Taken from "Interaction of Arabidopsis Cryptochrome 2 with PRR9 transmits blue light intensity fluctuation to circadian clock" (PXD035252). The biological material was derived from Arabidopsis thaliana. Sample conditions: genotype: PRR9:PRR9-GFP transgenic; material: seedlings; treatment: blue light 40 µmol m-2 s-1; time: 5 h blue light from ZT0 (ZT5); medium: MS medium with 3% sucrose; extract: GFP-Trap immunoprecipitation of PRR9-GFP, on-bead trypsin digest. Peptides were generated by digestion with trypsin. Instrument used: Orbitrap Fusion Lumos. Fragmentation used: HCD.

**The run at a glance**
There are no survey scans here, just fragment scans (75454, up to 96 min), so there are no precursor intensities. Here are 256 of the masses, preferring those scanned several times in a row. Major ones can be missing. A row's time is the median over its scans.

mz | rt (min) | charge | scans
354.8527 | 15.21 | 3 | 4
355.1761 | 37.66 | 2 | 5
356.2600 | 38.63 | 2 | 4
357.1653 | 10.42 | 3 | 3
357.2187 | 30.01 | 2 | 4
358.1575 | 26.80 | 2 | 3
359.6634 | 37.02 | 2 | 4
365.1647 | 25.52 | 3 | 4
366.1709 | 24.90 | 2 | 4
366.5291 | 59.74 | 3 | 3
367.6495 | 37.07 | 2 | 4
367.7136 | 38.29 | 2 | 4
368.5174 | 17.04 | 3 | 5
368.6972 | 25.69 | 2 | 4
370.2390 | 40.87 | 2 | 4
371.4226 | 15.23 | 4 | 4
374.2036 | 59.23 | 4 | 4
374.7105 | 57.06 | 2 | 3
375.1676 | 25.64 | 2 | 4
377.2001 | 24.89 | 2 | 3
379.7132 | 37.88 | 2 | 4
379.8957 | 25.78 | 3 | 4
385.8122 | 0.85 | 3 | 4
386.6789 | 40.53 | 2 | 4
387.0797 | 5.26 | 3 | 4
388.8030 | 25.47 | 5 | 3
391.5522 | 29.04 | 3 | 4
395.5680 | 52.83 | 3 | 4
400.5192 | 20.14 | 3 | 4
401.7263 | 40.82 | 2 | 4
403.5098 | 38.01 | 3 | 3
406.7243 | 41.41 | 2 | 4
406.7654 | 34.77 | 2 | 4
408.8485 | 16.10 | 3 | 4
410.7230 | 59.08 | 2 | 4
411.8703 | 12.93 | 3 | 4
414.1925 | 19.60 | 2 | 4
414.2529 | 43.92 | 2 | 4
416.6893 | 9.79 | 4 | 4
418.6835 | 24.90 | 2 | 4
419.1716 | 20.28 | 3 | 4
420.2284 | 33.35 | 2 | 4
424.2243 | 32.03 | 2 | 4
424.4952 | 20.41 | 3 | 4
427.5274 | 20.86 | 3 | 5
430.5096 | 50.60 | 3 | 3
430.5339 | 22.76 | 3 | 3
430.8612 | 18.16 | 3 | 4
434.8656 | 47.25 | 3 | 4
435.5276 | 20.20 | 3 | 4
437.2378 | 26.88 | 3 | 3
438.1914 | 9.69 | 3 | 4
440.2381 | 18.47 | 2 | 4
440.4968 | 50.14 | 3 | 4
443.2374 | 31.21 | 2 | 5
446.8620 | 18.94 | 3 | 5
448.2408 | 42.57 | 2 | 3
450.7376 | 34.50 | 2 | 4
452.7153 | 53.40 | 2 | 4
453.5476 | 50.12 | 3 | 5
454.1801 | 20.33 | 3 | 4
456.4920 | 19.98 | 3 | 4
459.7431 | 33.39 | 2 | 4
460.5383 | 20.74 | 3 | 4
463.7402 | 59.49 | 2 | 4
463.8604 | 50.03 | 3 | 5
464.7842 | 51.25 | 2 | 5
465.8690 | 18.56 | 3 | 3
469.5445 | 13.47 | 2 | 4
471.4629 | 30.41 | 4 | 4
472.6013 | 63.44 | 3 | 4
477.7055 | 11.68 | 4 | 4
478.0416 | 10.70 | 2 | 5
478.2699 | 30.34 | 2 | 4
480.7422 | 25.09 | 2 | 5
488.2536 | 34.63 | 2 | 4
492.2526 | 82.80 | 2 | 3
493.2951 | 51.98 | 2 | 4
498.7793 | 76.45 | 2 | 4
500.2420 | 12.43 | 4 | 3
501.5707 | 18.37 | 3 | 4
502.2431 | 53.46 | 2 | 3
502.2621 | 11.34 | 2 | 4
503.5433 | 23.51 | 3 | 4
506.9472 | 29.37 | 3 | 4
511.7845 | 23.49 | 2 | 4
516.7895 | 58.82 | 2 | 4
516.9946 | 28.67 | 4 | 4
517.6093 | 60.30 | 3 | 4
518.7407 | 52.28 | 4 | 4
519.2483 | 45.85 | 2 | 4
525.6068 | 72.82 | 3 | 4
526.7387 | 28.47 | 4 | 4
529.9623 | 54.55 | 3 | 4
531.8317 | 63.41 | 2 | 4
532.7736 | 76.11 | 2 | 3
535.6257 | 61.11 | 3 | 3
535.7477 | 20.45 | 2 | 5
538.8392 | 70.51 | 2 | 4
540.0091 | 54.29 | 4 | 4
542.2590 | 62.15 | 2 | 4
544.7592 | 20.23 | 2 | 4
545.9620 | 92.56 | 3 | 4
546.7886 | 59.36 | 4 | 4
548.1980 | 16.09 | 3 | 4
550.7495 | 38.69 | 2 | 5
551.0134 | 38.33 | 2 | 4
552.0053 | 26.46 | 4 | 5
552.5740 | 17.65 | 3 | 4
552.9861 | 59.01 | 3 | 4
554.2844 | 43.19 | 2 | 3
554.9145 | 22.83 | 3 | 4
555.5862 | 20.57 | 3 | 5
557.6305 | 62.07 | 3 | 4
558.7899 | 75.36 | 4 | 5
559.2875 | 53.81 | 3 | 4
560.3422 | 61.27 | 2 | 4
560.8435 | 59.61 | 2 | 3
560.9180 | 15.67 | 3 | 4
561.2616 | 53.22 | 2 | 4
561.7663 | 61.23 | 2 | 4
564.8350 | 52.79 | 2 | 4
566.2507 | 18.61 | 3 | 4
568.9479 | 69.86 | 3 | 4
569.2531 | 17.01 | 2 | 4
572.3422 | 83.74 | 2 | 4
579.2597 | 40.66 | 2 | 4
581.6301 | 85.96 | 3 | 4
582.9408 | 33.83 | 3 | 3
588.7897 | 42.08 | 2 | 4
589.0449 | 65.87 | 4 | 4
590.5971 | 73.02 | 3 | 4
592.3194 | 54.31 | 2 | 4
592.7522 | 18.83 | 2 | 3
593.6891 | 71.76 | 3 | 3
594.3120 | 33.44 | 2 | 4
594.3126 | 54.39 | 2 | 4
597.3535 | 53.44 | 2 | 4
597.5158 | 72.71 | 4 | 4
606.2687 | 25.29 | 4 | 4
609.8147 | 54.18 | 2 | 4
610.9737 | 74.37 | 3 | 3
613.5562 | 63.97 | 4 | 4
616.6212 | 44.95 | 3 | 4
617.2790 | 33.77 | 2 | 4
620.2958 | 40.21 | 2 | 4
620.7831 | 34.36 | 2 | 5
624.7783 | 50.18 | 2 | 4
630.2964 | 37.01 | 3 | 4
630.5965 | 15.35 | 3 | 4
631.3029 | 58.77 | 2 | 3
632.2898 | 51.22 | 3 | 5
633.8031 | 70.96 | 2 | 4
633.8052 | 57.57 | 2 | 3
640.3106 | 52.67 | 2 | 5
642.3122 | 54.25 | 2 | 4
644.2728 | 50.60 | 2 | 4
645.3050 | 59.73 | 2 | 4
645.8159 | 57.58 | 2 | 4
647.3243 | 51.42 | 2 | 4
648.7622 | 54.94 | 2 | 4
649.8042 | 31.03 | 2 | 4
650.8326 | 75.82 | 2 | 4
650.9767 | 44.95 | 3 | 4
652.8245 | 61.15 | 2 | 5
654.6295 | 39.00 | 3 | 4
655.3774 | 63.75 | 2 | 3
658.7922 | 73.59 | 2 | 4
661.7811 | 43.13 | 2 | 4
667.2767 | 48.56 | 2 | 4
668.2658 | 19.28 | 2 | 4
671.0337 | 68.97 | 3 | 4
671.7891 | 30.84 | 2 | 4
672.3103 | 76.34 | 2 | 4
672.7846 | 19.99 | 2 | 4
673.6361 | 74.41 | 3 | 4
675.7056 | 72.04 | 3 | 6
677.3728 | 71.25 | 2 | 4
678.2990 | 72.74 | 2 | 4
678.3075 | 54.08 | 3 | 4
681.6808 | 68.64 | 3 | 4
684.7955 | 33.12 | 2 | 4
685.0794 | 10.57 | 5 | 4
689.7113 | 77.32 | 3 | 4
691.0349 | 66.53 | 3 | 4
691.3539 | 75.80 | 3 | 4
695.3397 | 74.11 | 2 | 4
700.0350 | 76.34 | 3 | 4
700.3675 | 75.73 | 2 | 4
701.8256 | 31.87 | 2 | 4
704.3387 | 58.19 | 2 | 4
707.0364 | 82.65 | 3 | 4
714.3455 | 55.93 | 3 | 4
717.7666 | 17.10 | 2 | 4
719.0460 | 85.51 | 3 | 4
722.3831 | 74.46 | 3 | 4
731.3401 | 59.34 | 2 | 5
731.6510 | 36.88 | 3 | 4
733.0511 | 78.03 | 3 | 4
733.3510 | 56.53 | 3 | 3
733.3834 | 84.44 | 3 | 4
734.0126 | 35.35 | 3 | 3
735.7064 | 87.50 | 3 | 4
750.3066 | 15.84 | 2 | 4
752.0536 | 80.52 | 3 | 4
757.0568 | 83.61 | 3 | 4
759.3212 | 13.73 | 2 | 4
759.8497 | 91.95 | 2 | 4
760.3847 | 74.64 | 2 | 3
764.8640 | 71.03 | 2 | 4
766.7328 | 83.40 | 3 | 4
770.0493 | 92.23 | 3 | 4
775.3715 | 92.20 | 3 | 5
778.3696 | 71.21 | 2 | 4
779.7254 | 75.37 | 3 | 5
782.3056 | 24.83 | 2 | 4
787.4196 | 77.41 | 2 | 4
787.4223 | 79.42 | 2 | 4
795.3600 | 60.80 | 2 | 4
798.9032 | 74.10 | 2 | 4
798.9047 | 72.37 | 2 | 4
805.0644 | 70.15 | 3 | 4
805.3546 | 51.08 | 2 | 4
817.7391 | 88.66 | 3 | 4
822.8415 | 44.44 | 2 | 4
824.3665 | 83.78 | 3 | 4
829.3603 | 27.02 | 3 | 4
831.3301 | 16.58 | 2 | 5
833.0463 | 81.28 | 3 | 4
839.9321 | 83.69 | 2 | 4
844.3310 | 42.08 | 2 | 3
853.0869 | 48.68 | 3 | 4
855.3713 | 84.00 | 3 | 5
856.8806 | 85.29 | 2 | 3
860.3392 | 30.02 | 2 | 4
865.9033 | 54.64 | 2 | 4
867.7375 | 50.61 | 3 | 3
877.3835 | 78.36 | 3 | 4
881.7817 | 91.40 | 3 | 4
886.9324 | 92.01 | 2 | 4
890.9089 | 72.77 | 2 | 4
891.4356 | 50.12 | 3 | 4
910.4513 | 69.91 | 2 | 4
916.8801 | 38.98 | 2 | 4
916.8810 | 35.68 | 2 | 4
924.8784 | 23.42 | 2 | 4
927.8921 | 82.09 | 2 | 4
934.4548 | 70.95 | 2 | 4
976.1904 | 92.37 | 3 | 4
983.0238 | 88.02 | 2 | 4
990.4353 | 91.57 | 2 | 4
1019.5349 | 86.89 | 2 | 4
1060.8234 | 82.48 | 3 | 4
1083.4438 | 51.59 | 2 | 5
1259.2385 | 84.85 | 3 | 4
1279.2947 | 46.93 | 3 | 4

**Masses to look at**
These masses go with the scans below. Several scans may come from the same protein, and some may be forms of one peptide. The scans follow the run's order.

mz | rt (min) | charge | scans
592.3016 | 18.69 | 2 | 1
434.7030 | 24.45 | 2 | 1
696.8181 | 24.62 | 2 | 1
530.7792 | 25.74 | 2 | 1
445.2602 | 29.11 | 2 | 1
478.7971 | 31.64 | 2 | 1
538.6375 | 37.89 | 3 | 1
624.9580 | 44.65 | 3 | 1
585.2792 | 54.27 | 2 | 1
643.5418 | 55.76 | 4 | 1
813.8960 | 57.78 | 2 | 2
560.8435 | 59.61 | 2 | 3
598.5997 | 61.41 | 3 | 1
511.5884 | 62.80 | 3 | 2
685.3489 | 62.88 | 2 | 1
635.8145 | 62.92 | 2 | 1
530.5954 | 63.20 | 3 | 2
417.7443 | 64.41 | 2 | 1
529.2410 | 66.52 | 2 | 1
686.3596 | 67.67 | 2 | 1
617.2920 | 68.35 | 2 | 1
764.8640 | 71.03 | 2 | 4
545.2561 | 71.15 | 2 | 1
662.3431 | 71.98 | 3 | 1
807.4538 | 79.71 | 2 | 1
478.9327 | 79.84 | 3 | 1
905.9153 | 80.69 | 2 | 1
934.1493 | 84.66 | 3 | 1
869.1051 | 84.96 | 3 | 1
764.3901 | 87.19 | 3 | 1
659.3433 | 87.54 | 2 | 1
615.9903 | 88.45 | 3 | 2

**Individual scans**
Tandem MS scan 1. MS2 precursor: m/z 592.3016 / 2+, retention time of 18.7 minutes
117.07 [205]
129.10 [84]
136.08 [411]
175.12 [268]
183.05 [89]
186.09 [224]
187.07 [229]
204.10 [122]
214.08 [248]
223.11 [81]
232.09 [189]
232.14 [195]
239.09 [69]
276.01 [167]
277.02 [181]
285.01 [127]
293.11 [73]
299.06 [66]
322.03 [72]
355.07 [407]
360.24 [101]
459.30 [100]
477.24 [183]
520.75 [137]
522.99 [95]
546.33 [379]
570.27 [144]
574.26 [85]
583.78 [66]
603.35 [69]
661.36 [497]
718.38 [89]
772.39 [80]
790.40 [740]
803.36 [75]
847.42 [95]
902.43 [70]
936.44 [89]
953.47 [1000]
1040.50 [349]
Marked peaks: b10 (936.44) | y1-H2O (129.10) | precursor-NH3++ (583.78)
Top candidate: ASNSSFASLATK [possible]
Source protein: F-box domain-containing protein (C24_LOCUS14020, A0A5S9XFZ4), if the peptide is right

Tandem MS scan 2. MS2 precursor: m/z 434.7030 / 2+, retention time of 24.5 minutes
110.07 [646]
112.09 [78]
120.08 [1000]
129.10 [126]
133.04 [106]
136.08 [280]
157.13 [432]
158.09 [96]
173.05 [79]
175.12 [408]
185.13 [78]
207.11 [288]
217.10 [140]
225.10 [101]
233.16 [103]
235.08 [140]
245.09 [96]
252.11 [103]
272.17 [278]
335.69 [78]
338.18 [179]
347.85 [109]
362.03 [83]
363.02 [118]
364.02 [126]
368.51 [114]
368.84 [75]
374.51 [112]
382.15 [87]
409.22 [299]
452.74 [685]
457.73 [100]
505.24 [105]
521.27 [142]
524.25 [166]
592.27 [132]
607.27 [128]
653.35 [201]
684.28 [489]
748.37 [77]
Marked peaks: y1 (175.12) | y2 (338.18) | y4 (524.25) | y5 (684.28) | b2 (185.13) | y1-NH3 (158.09) | a2 (157.13) | Imm-R-NH3 (112.09) | Imm-C(cam) (133.04) | Imm-Y (136.08)
Top candidate: AIC[Carbamidomethyl]GEYR [probable]
Source protein: Developmentally-regulated G-protein 3 (DRG3, Q9SVA6)

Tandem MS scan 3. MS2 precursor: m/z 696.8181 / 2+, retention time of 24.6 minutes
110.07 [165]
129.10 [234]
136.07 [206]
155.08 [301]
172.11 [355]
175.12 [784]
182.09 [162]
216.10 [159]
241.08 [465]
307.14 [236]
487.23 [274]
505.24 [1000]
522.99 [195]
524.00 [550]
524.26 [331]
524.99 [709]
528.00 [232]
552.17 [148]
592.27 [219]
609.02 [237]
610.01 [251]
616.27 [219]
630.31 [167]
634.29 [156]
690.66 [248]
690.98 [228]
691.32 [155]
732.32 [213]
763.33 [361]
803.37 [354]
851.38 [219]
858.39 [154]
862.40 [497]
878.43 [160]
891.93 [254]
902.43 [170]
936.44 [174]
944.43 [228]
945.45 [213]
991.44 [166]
Marked peaks: y2 (307.14) | y4 (505.24) | y5 (634.29) | y6 (763.33) | y7 (862.40) | y8 (991.44) | b6 (630.31) | y1-H2O (129.10) | y4-H2O (487.23) | y5-H2O (616.27)
Top candidate: VSNTEVEEPTC[Carbamidomethyl]K [confident]
Source protein: Protein kinase superfamily protein (At4g24100, A0A1P8B4A5)

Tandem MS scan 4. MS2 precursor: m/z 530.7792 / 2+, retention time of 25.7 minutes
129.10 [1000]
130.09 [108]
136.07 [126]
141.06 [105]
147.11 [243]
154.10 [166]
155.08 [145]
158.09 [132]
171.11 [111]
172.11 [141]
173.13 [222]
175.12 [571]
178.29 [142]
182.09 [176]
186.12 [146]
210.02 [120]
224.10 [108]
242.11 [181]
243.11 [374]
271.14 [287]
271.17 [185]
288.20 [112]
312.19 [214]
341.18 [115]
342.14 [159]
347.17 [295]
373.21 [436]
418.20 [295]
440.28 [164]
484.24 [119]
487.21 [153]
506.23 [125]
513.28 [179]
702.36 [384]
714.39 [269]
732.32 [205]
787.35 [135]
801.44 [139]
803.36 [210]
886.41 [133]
Marked peaks: y1 (147.11) | y3 (373.21) | y6 (702.36) | y7 (801.44) | y1-H2O (129.10) | y1-NH3 (130.09) | y4-H2O (484.24) | b2-H2O (141.06) | b3-H2O (242.11) | b4-H2O (341.18)
Top candidate: GTTVTVEPEK [probable]
Source protein: Subtilisin-like protease SBT1.5 (SBT1.5, Q9LUM3)

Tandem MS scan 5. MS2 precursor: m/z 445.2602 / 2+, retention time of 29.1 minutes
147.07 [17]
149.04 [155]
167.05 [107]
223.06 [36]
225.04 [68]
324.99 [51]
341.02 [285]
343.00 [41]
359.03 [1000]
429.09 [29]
Marked peaks: -
Top candidate: VSEWIKK [possible]
Source protein: Glutathione S-transferase F8, chloroplastic (GSTF8, Q96266), if the peptide is right

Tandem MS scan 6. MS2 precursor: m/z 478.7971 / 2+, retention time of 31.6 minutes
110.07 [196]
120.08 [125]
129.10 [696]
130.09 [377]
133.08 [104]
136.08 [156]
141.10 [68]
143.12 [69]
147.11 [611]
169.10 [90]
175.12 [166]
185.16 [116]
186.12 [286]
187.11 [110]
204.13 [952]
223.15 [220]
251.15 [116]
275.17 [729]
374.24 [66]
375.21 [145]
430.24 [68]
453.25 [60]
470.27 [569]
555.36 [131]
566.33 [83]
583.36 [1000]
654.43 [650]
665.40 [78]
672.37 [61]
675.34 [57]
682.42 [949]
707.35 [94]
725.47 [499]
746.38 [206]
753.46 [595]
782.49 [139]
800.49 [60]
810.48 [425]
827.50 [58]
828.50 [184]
Marked peaks: y1 (147.11) | y2 (204.13) | y3 (275.17) | y4 (374.24) | y8 (800.49) | b4 (470.27) | b5 (583.36) | b6 (682.42) | b7 (753.46) | b8 (810.48) | y1-H2O (129.10) | y1-NH3 (130.09) | y2-H2O (186.12) | y2-NH3 (187.11) | b4-NH3 (453.25) | b5-NH3 (566.33) | b6-NH3 (665.40) | a5 (555.36) | a6 (654.43) | a7 (725.47) | a8 (782.49)
Top candidate: RAIELVAGK [confident]
Source protein: Protein DUF642 L-GALACTONO-1,4-LACTONE-RESPONSIVE GENE 2 (DGR2, Q94F20)

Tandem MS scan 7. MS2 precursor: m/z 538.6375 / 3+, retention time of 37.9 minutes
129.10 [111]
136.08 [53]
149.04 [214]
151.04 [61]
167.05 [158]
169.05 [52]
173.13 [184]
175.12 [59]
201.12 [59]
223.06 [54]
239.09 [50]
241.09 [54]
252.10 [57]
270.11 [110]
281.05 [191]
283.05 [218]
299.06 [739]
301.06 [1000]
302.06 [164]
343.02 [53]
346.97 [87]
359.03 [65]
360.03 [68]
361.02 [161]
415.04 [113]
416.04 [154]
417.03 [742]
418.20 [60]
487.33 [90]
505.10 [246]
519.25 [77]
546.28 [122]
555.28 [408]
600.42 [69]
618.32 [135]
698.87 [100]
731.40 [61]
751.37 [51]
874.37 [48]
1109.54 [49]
Marked peaks: y1 (175.12) | y4 (487.33) | y5 (600.42) | b2 (201.12) | y12-NH3++ (698.87) | b5-NH3 (555.28) | b10-H2O (1109.54) | a2 (173.13)
Top candidate: SLQDKDAQQLALKR [probable]
Source protein: Protein kinase superfamily protein (At4g24100, A0A1P8B4A5)

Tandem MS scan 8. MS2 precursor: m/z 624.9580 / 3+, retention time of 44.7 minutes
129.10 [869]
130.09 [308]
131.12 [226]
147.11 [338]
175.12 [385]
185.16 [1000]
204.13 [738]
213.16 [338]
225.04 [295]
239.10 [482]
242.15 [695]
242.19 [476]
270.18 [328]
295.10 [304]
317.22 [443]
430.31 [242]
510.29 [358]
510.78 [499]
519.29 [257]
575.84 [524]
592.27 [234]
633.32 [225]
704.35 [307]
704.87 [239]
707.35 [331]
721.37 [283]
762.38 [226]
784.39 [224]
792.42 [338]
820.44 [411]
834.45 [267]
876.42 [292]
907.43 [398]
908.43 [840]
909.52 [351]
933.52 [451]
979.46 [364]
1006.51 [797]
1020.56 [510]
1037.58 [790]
Marked peaks: y1 (147.11) | y6 (633.32) | y9 (876.42) | b11++ (592.27) | y1-H2O (129.10) | y1-NH3 (130.09) | b9-H2O (979.46)
Top candidate: TTVGPHC[Carbamidomethyl]MLGEGSQVGDK [possible]
Source protein: Translation initiation factor eIF2B subunit gamma (At5g19485, Q1G3F7), if the peptide is right

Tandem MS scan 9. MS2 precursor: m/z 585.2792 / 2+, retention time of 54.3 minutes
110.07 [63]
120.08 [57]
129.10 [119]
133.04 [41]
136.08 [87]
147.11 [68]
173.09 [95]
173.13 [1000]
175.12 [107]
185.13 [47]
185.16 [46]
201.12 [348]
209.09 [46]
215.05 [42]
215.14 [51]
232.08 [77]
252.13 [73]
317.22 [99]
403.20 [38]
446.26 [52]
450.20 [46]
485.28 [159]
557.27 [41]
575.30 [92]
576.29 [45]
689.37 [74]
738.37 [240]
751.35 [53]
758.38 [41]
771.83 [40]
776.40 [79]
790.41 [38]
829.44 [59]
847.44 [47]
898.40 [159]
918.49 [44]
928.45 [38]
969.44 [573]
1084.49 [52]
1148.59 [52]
Marked peaks: y1 (147.11) | y3 (317.22) | y4 (446.26) | y5 (575.30) | y6 (738.37) | y7 (898.40) | y8 (969.44) | b2 (201.12) | y1-H2O (129.10) | a2 (173.13) | internal IA (185.13) | internal AC[Carbamidomethyl] (232.08) | Imm-C(cam) (133.04) | Imm-Y (136.08)
Top candidate: SIAC[Carbamidomethyl]YEEGLK [confident]
Source protein: Protein KINESIN LIGHT CHAIN-RELATED 1 (KLCR1, O81629)

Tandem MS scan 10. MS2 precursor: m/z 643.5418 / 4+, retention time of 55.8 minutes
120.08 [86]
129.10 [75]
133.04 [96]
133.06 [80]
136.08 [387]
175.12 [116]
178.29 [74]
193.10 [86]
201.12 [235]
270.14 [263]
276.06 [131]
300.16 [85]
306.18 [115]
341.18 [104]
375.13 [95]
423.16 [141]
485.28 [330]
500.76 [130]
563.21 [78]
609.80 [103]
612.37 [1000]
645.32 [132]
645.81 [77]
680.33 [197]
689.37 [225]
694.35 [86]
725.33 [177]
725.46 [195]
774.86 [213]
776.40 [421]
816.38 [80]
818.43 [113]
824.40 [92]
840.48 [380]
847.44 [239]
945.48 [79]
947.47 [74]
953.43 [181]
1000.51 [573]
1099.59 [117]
Marked peaks: y1 (175.12) | y6 (680.33) | y7+++ (270.14) | y8 (945.48) | y11++ (609.80) | y12++ (645.32) | y13++ (725.33) | y14++ (774.86) | y15++ (824.40) | b2 (276.06) | internal VEA (300.16) | Imm-F (120.08) | Imm-C(cam) (133.04) | Imm-Y (136.08)
Top candidate: DC[Carbamidomethyl]QVEAGYVVC[Carbamidomethyl]AGSEHKGETFAR via the M+1 peak [probable]
Source protein: Translation initiation factor eIF2B subunit gamma (At5g19485, Q1G3F7)

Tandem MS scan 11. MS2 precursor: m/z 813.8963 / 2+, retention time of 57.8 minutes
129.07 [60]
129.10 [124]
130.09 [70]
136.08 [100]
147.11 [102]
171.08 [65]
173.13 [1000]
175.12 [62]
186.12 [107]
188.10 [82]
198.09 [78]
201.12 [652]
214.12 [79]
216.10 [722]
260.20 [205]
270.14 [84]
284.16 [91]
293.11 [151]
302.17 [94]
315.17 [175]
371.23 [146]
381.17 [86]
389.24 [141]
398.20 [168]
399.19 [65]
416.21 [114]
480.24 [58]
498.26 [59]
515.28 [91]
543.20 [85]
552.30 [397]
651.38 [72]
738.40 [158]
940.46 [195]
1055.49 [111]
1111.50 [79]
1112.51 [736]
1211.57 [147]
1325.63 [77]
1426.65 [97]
Marked peaks: y1 (147.11) | y2 (260.20) | y3 (389.24) | y4 (552.30) | y5 (651.38) | y6 (738.40) | y8 (940.46) | y9 (1055.49) | y10 (1112.51) | y11 (1211.57) | y12 (1325.63) | b2 (201.12) | b3 (302.17) | b4 (416.21) | b5 (515.28) | y1-H2O (129.10) | y1-NH3 (130.09) | y3-H2O (371.23) | b3-H2O (284.16) | b4-H2O (398.20) | b5-NH3 (498.26) | a2 (173.13) | internal NV-CO (186.12) | internal TN-CO (188.10) | internal TN-H2O (198.09) | internal NV (214.12) | internal TN (216.10) | internal YE (293.11) | internal VTN (315.17) | Imm-Y (136.08)
Top candidate: TVTNVGDSDSVYEIK [confident]
Source protein: Subtilisin-like protease SBT1.5 (SBT1.5, Q9LUM3)

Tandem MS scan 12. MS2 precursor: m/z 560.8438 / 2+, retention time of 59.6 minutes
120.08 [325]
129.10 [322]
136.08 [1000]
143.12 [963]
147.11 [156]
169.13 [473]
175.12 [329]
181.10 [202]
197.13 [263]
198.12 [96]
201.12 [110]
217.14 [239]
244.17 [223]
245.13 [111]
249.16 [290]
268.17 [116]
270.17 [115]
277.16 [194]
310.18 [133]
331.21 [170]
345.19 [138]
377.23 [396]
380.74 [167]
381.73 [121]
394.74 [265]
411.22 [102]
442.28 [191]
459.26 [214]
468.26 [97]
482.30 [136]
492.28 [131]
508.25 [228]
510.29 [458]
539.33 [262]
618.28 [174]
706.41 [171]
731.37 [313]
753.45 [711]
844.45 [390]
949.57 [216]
Marked peaks: -
Top candidate: unknown

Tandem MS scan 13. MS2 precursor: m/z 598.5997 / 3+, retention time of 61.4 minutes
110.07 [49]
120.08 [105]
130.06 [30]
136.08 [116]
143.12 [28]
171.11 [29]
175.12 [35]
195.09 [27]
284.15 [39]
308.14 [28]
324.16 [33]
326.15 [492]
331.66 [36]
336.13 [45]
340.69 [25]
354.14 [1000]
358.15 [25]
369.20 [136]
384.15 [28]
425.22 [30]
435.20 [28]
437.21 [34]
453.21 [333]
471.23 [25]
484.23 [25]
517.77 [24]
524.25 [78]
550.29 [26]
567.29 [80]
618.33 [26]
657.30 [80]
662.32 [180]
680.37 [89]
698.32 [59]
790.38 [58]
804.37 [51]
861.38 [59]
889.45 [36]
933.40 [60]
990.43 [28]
Marked peaks: y1 (175.12) | y2 (369.20) | y3 (484.23) | y5 (698.32) | y6 (861.38) | y7 (990.43) | b2 (195.09) | b3 (358.15) | b4 (471.23) | b6 (657.30) | b7 (804.37) | b8 (933.40) | Imm-H (110.07) | Imm-F (120.08) | Imm-Y (136.08)
Top candidate: HGYIGEFEYVDDH[Carbamidomethyl]R [probable]
Source protein: Small ribosomal subunit protein uS8z/uS8w (RPS15AA, P42798) (or a close relative)

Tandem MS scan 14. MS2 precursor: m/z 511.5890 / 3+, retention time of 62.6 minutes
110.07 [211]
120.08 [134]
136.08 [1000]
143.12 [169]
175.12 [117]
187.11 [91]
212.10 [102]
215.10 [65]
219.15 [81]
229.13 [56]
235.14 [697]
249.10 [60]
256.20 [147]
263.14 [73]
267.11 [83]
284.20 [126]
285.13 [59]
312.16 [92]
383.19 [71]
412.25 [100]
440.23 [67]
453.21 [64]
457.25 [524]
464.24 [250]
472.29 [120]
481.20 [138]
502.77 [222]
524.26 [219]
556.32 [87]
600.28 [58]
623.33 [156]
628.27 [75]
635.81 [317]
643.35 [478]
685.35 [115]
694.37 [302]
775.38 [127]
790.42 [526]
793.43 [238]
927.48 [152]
Marked peaks: y1 (175.12) | y4 (457.25) | y4++ (229.13) | y5 (556.32) | y6 (643.35) | y7 (790.42) | y8 (927.48) | y8++ (464.24) | y11++ (635.81) | y12++ (685.35) | b2 (263.14) | y4-NH3 (440.23) | a2 (235.14) | internal SV (187.11) | internal VD (215.10) | internal EH-H2O (249.10) | internal EH (267.11) | internal HF (285.13) | internal DVEH (481.20) | Imm-H (110.07) | Imm-F (120.08) | Imm-Y (136.08)
Top candidate: YVDVEHFSVPQGR [confident]
Source protein: Protein DUF642 L-GALACTONO-1,4-LACTONE-RESPONSIVE GENE 2 (DGR2, Q94F20) (or a close relative)

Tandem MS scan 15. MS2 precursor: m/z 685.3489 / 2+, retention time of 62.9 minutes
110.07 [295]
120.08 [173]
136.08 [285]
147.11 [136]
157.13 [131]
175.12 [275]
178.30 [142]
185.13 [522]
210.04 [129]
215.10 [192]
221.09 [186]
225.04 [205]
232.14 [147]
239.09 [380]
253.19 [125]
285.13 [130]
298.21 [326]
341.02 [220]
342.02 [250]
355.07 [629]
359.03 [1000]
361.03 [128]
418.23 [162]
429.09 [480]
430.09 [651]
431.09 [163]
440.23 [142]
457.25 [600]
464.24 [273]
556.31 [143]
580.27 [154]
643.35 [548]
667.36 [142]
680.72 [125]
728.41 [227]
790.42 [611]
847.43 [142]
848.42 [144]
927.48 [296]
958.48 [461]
Relative to scan 14, the neutral mass is about 163.06 Da lighter. The peaks in common include scan 14's y1, y4, y5, y6, y7, y8 and y8++.
Marked peaks: y1 (175.12) | y2 (232.14) | y4 (457.25) | y5 (556.31) | y6 (643.35) | y7 (790.42) | y8 (927.48) | y8++ (464.24) | b2 (215.10) | b5 (580.27) | y4-NH3 (440.23) | Imm-H (110.07) | Imm-F (120.08)
Top candidate: VDVEHFSVPQGR [confident]
Source protein: Protein DUF642 L-GALACTONO-1,4-LACTONE-RESPONSIVE GENE 2 (DGR2, Q94F20) (or a close relative)

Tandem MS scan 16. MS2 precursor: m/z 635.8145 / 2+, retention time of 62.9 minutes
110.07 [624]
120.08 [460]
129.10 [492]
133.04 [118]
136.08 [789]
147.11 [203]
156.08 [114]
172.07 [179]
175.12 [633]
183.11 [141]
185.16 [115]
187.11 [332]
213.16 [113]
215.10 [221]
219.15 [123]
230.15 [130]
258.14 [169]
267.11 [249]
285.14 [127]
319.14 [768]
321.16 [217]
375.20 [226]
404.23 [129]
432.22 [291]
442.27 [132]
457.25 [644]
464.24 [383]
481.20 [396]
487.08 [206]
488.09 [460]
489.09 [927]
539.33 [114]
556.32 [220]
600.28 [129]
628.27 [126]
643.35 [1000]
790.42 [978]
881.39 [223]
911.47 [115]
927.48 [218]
Compared with scan 15, this peptide measures about 99.07 Da lighter. Shared peaks include that scan's y1, y4, y5, y6, y7, y8 and y8++. Shifted by that mass: that scan's b5 to 481.20 (b4 here).
Marked peaks: y1 (175.12) | y4 (457.25) | y5 (556.32) | y6 (643.35) | y7 (790.42) | y8 (927.48) | y8++ (464.24) | b2 (215.10) | b4 (481.20) | b5 (628.27) | a2 (187.11) | a5 (600.28) | internal EH (267.11) | internal HF (285.14) | Imm-H (110.07) | Imm-F (120.08)
Top candidate: DVEHFSVPQGR [confident]
Source protein: Protein DUF642 L-GALACTONO-1,4-LACTONE-RESPONSIVE GENE 2 (DGR2, Q94F20) (or a close relative)

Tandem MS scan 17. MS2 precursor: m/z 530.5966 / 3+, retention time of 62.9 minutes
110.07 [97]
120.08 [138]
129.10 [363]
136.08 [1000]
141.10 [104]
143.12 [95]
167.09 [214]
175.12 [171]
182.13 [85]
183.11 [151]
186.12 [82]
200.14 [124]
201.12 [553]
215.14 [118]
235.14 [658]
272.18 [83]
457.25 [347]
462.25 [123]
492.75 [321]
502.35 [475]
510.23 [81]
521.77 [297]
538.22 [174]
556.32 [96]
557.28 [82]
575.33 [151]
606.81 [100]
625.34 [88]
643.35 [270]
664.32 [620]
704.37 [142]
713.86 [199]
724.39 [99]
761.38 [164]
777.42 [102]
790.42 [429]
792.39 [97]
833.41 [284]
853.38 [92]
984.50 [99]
Compared with scan 14, the neutral mass is about 57.02 Da heavier. Recurring here: scan 14's y1, y4, y5, y6 and y7. Shifted by that mass, divided by the ion's charge: scan 14's y8 to 984.50, y8++ to 492.75, y11++ to 664.32, y12++ to 713.86.
Marked peaks: y1 (175.12) | y4 (457.25) | y5 (556.32) | y6 (643.35) | y7 (790.42) | y8 (984.50) | y8++ (492.75) | y9++ (557.28) | y10++ (606.81) | y11++ (664.32) | y12++ (713.86) | y6-H2O (625.34) | a2 (235.14) | internal DVEH[Carbamidomethyl] (538.22) | Imm-H (110.07) | Imm-F (120.08) | Imm-Y (136.08)
Top candidate: YVDVEH[Carbamidomethyl]FSVPQGR [probable]
Source protein: Protein DUF642 L-GALACTONO-1,4-LACTONE-RESPONSIVE GENE 2 (DGR2, Q94F20) (or a close relative)

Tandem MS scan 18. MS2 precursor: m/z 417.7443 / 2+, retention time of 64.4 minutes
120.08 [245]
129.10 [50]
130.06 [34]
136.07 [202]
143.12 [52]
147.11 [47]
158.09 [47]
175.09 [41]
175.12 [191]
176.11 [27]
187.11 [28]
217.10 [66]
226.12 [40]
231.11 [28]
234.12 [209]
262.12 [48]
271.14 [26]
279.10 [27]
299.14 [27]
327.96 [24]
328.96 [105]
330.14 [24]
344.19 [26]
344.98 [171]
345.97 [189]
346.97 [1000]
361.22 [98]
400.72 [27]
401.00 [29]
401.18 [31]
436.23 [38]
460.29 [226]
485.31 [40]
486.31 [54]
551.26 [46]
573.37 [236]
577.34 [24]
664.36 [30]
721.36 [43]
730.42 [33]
Marked peaks: y1 (175.12) | y3 (361.22) | y4 (460.29) | y5 (573.37) | b2 (262.12) | y1-NH3 (158.09) | y3-NH3 (344.19) | a2 (234.12) | Imm-F (120.08)
Top candidate: NFLVSVR [probable]
Source protein: SNF1-related protein kinase regulatory subunit gamma-1 (KING1, Q8LBB2)

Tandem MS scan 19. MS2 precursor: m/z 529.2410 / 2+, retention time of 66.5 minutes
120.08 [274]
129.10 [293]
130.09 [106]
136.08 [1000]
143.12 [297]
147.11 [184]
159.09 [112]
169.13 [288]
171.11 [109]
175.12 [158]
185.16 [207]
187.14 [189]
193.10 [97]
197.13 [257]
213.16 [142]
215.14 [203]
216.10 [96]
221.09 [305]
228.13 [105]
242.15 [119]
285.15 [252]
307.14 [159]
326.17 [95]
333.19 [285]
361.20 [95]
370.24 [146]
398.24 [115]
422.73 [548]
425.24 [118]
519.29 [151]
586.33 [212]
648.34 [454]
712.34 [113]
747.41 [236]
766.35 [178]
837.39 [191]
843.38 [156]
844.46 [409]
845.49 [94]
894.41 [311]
Marked peaks: y1 (147.11) | y2 (333.19) | y6 (766.35) | y7 (837.39) | y8 (894.41) | b2 (221.09) | y1-H2O (129.10) | y1-NH3 (130.09) | a2 (193.10) | Imm-F (120.08) | Imm-Y (136.08) | Imm-W (159.09)
Top candidate: YGAGNFDWK [confident]
Source protein: CHD3-type chromatin-remodeling factor CHR7 (CHR7, F4JTF6) (or a close relative)
Apparently also in the isolation window: LTPVEVLC[Carbamidomethyl]K, 2+, precursor 529.80. Ions: b2 (215.14) | y2 (307.14) | y4 (519.29) | y5 (648.34) | y6 (747.41) | y7 (844.46)

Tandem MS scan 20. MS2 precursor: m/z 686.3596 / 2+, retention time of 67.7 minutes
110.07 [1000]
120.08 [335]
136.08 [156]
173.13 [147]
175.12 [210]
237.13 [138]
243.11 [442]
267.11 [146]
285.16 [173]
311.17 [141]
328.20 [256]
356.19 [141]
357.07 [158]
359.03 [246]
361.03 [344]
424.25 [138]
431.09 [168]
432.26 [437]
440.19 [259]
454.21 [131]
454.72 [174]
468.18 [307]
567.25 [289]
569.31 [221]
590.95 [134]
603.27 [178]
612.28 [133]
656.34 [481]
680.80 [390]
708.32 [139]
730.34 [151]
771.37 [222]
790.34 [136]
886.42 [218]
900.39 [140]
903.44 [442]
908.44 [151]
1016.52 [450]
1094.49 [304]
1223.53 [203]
Marked peaks: y8 (903.44) | y9 (1016.52) | b3 (243.11) | b4 (356.19) | y8-NH3 (886.42) | b9-H2O (908.44) | a4 (328.20)
Top candidate: AGNILLDDNGEIK [probable]
Source protein: Protein kinase superfamily protein (At4g24100, A0A1P8B4A5)
Apparently also in the isolation window: SENHVFADAIGHHIQNVVVHEGEHDSHGSIR, 5+, precursor 686.33. Ions: y1 (175.12) | y4 (432.26) | b4 (468.18) | b5 (567.25) | y5 (569.31) | y6 (656.34) | y7 (771.37) | b8 (900.39) | y10 (1094.49) | y11 (1223.53)

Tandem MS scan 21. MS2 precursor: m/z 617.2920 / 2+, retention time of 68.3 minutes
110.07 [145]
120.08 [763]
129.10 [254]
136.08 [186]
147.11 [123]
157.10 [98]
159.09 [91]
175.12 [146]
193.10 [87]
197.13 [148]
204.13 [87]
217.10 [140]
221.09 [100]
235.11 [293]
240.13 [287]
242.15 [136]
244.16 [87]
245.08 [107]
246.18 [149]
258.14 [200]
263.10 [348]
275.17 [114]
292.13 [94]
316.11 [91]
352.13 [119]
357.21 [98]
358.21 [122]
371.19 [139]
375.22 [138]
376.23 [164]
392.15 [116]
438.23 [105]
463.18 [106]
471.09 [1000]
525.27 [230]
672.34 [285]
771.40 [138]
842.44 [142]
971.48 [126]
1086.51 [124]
Marked peaks: y1 (147.11) | y2 (275.17) | y3 (438.23) | y4 (525.27) | y5 (672.34) | y6 (771.40) | y7 (842.44) | y8 (971.48) | y9 (1086.51) | b2 (263.10) | b3 (392.15) | b4 (463.18) | y1-H2O (129.10) | y2-NH3 (258.14) | a2 (235.11) | internal DE (245.08) | internal YQ (292.13) | internal DEA (316.11) | Imm-F (120.08) | Imm-Y (136.08)
Top candidate: FDEAVFSYQK [confident]
Source protein: Protein KINESIN LIGHT CHAIN-RELATED 1 (KLCR1, O81629)

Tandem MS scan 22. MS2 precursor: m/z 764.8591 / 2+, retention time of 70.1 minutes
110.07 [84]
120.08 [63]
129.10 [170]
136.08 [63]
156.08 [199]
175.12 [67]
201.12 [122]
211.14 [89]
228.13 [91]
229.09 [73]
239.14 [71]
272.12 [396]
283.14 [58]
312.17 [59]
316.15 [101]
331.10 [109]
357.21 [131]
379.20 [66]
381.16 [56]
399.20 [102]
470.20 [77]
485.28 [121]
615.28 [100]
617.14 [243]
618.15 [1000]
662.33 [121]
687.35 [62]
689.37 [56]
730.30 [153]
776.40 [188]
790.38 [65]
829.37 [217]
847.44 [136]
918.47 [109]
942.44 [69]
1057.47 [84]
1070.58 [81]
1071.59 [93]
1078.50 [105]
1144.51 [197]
Marked peaks: y1 (156.08) | y3 (312.17) | y4 (399.20) | y6 (615.28) | y7 (730.30) | y8 (829.37) | y10 (1057.47) | y11 (1144.51) | b3 (272.12) | a2 (129.10) | internal DIS (316.15) | Imm-H (110.07)
Top candidate: VGDISDIVDTDSGVH [confident]
Source protein: Peptidyl-prolyl cis-trans isomerase Pin1 (PIN1, Q9SL42)

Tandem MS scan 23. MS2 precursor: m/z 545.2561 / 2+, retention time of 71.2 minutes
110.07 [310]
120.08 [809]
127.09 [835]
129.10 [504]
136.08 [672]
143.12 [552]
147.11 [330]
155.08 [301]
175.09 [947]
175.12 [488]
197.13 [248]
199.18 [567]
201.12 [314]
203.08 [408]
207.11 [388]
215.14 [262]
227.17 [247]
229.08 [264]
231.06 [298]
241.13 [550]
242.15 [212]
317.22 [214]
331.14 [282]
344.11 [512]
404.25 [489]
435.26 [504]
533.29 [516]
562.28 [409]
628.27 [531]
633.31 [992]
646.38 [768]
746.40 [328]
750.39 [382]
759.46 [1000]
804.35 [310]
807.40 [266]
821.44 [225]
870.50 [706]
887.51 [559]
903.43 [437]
Marked peaks: y1 (175.12) | y4 (562.28) | y5 (633.31) | y6 (746.40) | b2 (229.08) | b3 (344.11)
Top candidate: [Acetyl]-ADDLANLC[Carbamidomethyl]R [probable]
Source protein: Auxin transport protein BIG (BIG, Q9SRU2)
Apparently also in the isolation window: AMQLLESGLK, 2+, precursor 545.30. Ions: y1 (147.11) | b2 (203.08) | y3 (317.22) | b3 (331.14) | y4 (404.25) | y5 (533.29) | y6 (646.38) | y7 (759.46) | y8 (887.51)

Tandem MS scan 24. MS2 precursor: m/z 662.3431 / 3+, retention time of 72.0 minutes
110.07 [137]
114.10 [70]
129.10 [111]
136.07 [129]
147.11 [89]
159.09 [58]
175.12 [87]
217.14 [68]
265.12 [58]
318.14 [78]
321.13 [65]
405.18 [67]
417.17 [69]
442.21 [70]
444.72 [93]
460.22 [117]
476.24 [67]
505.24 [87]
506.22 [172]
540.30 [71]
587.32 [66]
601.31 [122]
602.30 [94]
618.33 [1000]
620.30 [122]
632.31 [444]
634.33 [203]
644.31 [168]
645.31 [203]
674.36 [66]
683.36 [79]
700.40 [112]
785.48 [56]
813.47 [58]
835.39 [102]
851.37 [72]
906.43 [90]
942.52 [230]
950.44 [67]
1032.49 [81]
Marked peaks: y1 (147.11) | y5 (620.30) | y7 (835.39) | y8 (906.43) | b5 (587.32) | b6 (700.40) | b7 (813.47) | b8 (942.52) | b9++ (540.30) | b12++ (683.36) | y1-H2O (129.10) | y5-H2O (602.30) | y8-H2O++ (444.72) | b12-H2O++ (674.36) | a7 (785.48) | Imm-H (110.07)
Top candidate: RITDTILEHASQIC[Carbamidomethyl]AEK [confident]
Source protein: F21M12.12 protein (F21M12.12, O04495)

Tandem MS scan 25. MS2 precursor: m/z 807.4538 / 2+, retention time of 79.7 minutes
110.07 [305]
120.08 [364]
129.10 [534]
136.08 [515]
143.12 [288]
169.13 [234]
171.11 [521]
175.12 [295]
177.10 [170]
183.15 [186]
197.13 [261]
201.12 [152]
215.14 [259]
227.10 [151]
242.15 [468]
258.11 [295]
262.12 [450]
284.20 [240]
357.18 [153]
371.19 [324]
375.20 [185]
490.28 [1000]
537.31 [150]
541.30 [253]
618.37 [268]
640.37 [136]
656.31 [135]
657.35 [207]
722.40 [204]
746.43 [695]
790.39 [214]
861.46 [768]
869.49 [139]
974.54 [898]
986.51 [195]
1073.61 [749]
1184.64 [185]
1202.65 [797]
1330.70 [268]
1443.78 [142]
Marked peaks: y1 (175.12) | y4 (490.28) | y5 (618.37) | y6 (746.43) | y7 (861.46) | y8 (974.54) | y9 (1073.61) | y9++ (537.31) | y10 (1202.65) | y11 (1330.70) | y12 (1443.78) | y12++ (722.40) | b2 (171.11) | b3 (284.20) | b5 (541.30) | b6 (640.37) | y10-H2O (1184.64) | y11-NH3++ (657.35) | a2 (143.12) | internal LQ (242.15) | internal QE (258.11) | internal QEV (357.18) | internal LQE (371.19) | Imm-F (120.08)
Top candidate: AVLQEVLDQKPAFR [confident]
Source protein: Translation initiation factor eIF2B subunit gamma (At5g19485, Q1G3F7)

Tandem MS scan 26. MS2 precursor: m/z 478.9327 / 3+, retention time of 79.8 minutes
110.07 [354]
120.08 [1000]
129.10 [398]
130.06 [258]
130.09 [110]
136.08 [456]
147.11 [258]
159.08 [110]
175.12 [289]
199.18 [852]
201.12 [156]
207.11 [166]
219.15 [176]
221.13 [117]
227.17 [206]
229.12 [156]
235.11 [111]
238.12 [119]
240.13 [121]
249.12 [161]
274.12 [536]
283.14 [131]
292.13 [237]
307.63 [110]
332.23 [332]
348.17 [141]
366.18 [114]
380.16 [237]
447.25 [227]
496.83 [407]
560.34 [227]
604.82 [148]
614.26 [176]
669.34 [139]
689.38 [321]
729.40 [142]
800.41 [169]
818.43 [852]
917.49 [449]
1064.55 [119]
Marked peaks: y1 (147.11) | y3 (332.23) | y4 (447.25) | y5 (560.34) | y6 (689.38) | y7 (818.43) | y8 (917.49) | y9 (1064.55) | y11++ (604.82) | b2 (227.17) | y1-H2O (129.10) | y1-NH3 (130.09) | y7-H2O (800.41) | a2 (199.18) | internal VE-CO (201.12) | internal SF-CO (207.11) | internal VE (229.12) | internal SF (235.11) | internal GSF-H2O (274.12) | internal GSF (292.13) | Imm-F (120.08)
Top candidate: LLGSFVEEIDGKK [confident]
Source protein: Auxin transport protein BIG (BIG, Q9SRU2)

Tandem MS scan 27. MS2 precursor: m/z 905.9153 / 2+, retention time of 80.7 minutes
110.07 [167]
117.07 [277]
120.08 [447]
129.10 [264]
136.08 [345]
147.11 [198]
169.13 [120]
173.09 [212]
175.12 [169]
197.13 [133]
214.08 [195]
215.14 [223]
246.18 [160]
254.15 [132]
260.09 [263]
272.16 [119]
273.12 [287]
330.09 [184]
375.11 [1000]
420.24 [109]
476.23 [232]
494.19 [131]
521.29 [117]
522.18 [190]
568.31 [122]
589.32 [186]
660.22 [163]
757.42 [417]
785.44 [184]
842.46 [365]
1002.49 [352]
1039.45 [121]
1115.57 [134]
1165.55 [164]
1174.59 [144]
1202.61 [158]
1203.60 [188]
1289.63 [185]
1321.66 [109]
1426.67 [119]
Marked peaks: y1 (147.11) | y2 (246.18) | y4 (476.23) | y5 (589.32) | y7 (785.44) | y8 (842.46) | y9 (1002.49) | y10 (1115.57) | y11 (1202.61) | y12 (1289.63) | b2 (260.09) | b3 (375.11) | b4 (522.18) | y1-H2O (129.10) | a1 (117.07) | a4 (494.19) | internal PV-CO (169.13) | internal PV (197.13) | internal GPV (254.15) | Imm-F (120.08)
Top candidate: [Carbamidomethyl]-SDDFSSLC[Carbamidomethyl]GPVIDDVK [likely]
Source protein: Protein DUF642 L-GALACTONO-1,4-LACTONE-RESPONSIVE GENE 2 (DGR2, Q94F20) (or a close relative), if the peptide is right

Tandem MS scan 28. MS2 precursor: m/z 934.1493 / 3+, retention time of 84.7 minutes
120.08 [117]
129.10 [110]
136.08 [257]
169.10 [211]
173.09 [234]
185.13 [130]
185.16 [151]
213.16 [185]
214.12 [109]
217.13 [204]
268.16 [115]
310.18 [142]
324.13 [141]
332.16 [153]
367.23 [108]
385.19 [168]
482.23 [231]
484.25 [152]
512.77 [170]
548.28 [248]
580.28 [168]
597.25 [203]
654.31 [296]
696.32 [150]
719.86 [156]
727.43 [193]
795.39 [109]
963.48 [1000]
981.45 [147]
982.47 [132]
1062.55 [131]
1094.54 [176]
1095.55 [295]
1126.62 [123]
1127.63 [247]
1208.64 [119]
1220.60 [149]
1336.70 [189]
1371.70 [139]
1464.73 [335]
Marked peaks: y2 (310.18) | y4 (482.23) | y5 (597.25) | y6 (696.32) | y7 (795.39) | y9 (963.48) | y10 (1062.55) | y12 (1220.60) | y14 (1464.73) | b3 (324.13) | b5 (580.28) | b9++ (512.77) | b10 (1095.55) | b10++ (548.28) | b11 (1208.64) | b12 (1336.70) | y1-H2O (129.10) | internal PA (169.10) | internal LA (185.13) | internal VPA (268.16) | internal PAY (332.16) | internal VPAV (367.23) | Imm-F (120.08) | Imm-Y (136.08)
Top candidate: GEHKQPAYLALQPFGTVPAVVDGDYK [confident]
Source protein: Glutathione S-transferase F9 (GSTF9, O80852)

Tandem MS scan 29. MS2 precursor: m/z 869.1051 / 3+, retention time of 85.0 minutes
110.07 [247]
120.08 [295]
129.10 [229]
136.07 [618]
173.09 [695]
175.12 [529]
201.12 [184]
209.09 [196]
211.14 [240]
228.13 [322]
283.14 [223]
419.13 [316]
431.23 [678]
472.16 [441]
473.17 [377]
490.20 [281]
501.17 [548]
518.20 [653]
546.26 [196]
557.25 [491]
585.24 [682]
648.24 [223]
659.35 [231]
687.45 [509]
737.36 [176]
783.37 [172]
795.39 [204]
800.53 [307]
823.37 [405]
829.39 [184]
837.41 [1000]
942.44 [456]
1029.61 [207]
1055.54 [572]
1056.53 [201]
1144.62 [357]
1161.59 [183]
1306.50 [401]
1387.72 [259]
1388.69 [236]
Marked peaks: y1 (175.12) | y6 (687.45) | y7 (800.53) | y9 (1029.61) | y10 (1144.62) | y12 (1387.72) | b4 (472.16) | b5 (585.24) | b7 (795.39) | b8 (942.44) | b9 (1055.54) | a5 (557.25) | Imm-H (110.07) | Imm-F (120.08) | Imm-Y (136.07)
Top candidate: SC[Carbamidomethyl]SHIPLFIYNEDNDIGTIIKR [confident]
Source protein: Rhodanese-like domain-containing protein 9, chloroplastic (STR9, O48529)

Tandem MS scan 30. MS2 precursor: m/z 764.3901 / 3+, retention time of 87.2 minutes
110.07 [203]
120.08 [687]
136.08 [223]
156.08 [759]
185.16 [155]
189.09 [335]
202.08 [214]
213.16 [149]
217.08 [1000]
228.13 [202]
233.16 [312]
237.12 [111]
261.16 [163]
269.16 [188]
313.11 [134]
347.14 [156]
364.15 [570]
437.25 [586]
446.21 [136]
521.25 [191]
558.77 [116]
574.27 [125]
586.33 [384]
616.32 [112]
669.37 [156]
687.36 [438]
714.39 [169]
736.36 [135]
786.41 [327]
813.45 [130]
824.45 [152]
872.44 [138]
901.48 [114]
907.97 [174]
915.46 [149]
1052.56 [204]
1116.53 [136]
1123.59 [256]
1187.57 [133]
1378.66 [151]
Marked peaks: y1 (156.08) | y2 (269.16) | y4 (437.25) | y7 (824.45) | y9 (1052.56) | y10 (1123.59) | y12++ (669.37) | y14++ (786.41) | y16++ (872.44) | y17++ (907.97) | b2 (217.08) | b3 (364.15) | a2 (189.09) | internal FL-CO (233.16) | internal FL (261.16) | Imm-H (110.07) | Imm-F (120.08)
Top candidate: SEFLAGDSFTLADLHHLPAIH [confident]
Source protein: Glutathione S-transferase F8, chloroplastic (GSTF8, Q96266)

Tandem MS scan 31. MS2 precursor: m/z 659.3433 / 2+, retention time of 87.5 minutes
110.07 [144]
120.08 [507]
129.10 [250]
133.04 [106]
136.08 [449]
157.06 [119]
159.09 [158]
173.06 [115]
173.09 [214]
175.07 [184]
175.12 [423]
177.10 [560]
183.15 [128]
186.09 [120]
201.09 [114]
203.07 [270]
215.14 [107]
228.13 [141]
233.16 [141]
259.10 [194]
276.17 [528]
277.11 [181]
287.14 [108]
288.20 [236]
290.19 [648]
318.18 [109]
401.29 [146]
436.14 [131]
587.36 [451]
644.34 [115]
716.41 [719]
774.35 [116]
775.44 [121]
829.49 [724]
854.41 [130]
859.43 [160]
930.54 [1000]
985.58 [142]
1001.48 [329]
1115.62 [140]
Marked peaks: y1 (175.12) | y2 (288.20) | y3 (401.29) | y4 (587.36) | y5 (716.41) | y6 (829.49) | y7 (930.54) | y9 (1115.62) | b2 (203.07) | a2 (175.07) | internal DG (173.06) | internal GQ (186.09) | internal TI (215.14) | Imm-W (159.09)
Top candidate: SDGQTIEWLLR [confident]
Source protein: Transcription factor TCP21 (TCP21, Q9FTA2) (or a close relative)

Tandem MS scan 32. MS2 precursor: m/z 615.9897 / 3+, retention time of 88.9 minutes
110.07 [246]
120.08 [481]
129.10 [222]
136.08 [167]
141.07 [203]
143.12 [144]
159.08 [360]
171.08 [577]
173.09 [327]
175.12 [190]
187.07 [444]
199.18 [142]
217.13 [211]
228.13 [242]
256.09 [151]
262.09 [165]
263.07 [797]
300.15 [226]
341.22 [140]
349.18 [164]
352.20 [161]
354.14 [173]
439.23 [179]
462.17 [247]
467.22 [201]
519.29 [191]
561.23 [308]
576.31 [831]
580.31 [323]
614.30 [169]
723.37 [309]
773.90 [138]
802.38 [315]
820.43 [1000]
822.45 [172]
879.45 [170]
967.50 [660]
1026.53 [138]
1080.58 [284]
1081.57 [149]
Marked peaks: y1 (175.12) | y3 (349.18) | y5 (519.29) | y6 (576.31) | y7 (723.37) | y8 (820.43) | y9 (967.50) | y10 (1080.58) | y14++ (773.90) | b2 (187.07) | b3 (300.15) | b8 (879.45) | b9 (1026.53) | a2 (159.08) | internal GGI (228.13) | internal THI (352.20) | internal DTH (354.14) | internal LDTH (467.22) | Imm-H (110.07) | Imm-F (120.08)
Top candidate: GELLDTHIFPFGGISSR [confident]
Source protein: Mediator of RNA polymerase II transcription subunit 13 (AN1_LOCUS4659, A0A654EKD2)

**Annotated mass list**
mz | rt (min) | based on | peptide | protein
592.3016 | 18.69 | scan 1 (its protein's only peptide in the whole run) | ASNSSFASLATK (only a guess) | F-box domain-containing protein (A0A5S9XFZ4), if the peptide is right (rests on one peptide)
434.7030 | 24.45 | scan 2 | AIC[Carbamidomethyl]GEYR | DRG3
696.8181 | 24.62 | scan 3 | VSNTEVEEPTC[Carbamidomethyl]K | Protein kinase superfamily protein (A0A1P8B4A5)
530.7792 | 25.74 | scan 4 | GTTVTVEPEK | SBT1.5
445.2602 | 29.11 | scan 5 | VSEWIKK (uncertain) | GSTF8, if the peptide is right
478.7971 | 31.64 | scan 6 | RAIELVAGK | DGR2
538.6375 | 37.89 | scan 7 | SLQDKDAQQLALKR | Protein kinase superfamily protein (A0A1P8B4A5)
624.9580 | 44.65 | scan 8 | TTVGPHC[Carbamidomethyl]MLGEGSQVGDK (uncertain) | Translation initiation factor eIF2B subunit gamma (Q1G3F7), if the peptide is right
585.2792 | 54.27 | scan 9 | SIAC[Carbamidomethyl]YEEGLK | KLCR1
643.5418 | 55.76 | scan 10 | DC[Carbamidomethyl]QVEAGYVVC[Carbamidomethyl]AGSEHKGETFAR via the M+1 peak | Translation initiation factor eIF2B subunit gamma (Q1G3F7)
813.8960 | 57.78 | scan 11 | TVTNVGDSDSVYEIK | SBT1.5
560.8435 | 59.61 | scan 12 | unassigned | -
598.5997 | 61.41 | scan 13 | HGYIGEFEYVDDH[Carbamidomethyl]R | RPS15AA (or a close relative)
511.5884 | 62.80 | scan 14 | YVDVEHFSVPQGR | DGR2 (or a close relative)
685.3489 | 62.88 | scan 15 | VDVEHFSVPQGR | DGR2 (or a close relative)
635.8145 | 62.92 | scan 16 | DVEHFSVPQGR | DGR2 (or a close relative)
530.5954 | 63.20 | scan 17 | YVDVEH[Carbamidomethyl]FSVPQGR | DGR2 (or a close relative)
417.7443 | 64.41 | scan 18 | NFLVSVR | KING1
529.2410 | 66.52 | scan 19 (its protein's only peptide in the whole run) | YGAGNFDWK | CHR7 (or a close relative) (rests on one peptide)
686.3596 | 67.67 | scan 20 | AGNILLDDNGEIK | Protein kinase superfamily protein (A0A1P8B4A5)
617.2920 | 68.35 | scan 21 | FDEAVFSYQK | KLCR1
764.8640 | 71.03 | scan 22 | VGDISDIVDTDSGVH | PIN1
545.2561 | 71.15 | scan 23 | [Acetyl]-ADDLANLC[Carbamidomethyl]R | BIG
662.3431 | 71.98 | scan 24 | RITDTILEHASQIC[Carbamidomethyl]AEK | F21M12.12
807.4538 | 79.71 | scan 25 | AVLQEVLDQKPAFR | Translation initiation factor eIF2B subunit gamma (Q1G3F7)
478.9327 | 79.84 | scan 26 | LLGSFVEEIDGKK | BIG
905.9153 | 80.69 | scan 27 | [Carbamidomethyl]-SDDFSSLC[Carbamidomethyl]GPVIDDVK (uncertain) | DGR2 (or a close relative), if the peptide is right
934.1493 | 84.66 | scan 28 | GEHKQPAYLALQPFGTVPAVVDGDYK | GSTF9
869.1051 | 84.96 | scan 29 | SC[Carbamidomethyl]SHIPLFIYNEDNDIGTIIKR | STR9
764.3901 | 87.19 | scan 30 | SEFLAGDSFTLADLHHLPAIH | GSTF8
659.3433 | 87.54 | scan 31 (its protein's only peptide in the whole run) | SDGQTIEWLLR | TCP21 (or a close relative) (rests on one peptide)
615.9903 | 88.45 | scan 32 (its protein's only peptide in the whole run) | GELLDTHIFPFGGISSR | Mediator of RNA polymerase II transcription subunit 13 (A0A654EKD2) (rests on one peptide)

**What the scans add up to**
- Scans 3, 7 and 20: 3 peptides of Protein kinase superfamily protein (At4g24100, A0A1P8B4A5). These scans cover residues 175-187, 336-349 and 429-440 of its 725 residues.
- Scans 4 and 11: 2 peptides of Subtilisin-like protease SBT1.5 (SBT1.5, Q9LUM3). These scans cover residues 690-704 and 710-719 of its 775 residues.
- Scans 6, 14, 15, 16 and 17: 4 peptides of Protein DUF642 L-GALACTONO-1,4-LACTONE-RESPONSIVE GENE 2 (DGR2, Q94F20). These scans cover residues 243-264 of its 369 residues. 3 of the peptides could also come from a close relative. Scan 27 may belong here too.
- Scans 9 and 21: 2 peptides of Protein KINESIN LIGHT CHAIN-RELATED 1 (KLCR1, O81629). These scans cover residues 202-211 and 323-332 of its 609 residues.
- Scans 10 and 25: 2 peptides of Translation initiation factor eIF2B subunit gamma (At5g19485, Q1G3F7). These scans cover residues 218-231 and 433-455 of its 456 residues. Scan 8 may belong here too.
- Scans 23 and 26: 2 peptides of Auxin transport protein BIG (BIG, Q9SRU2). These scans cover residues 2-10 and 1359-1371 of its 5098 residues.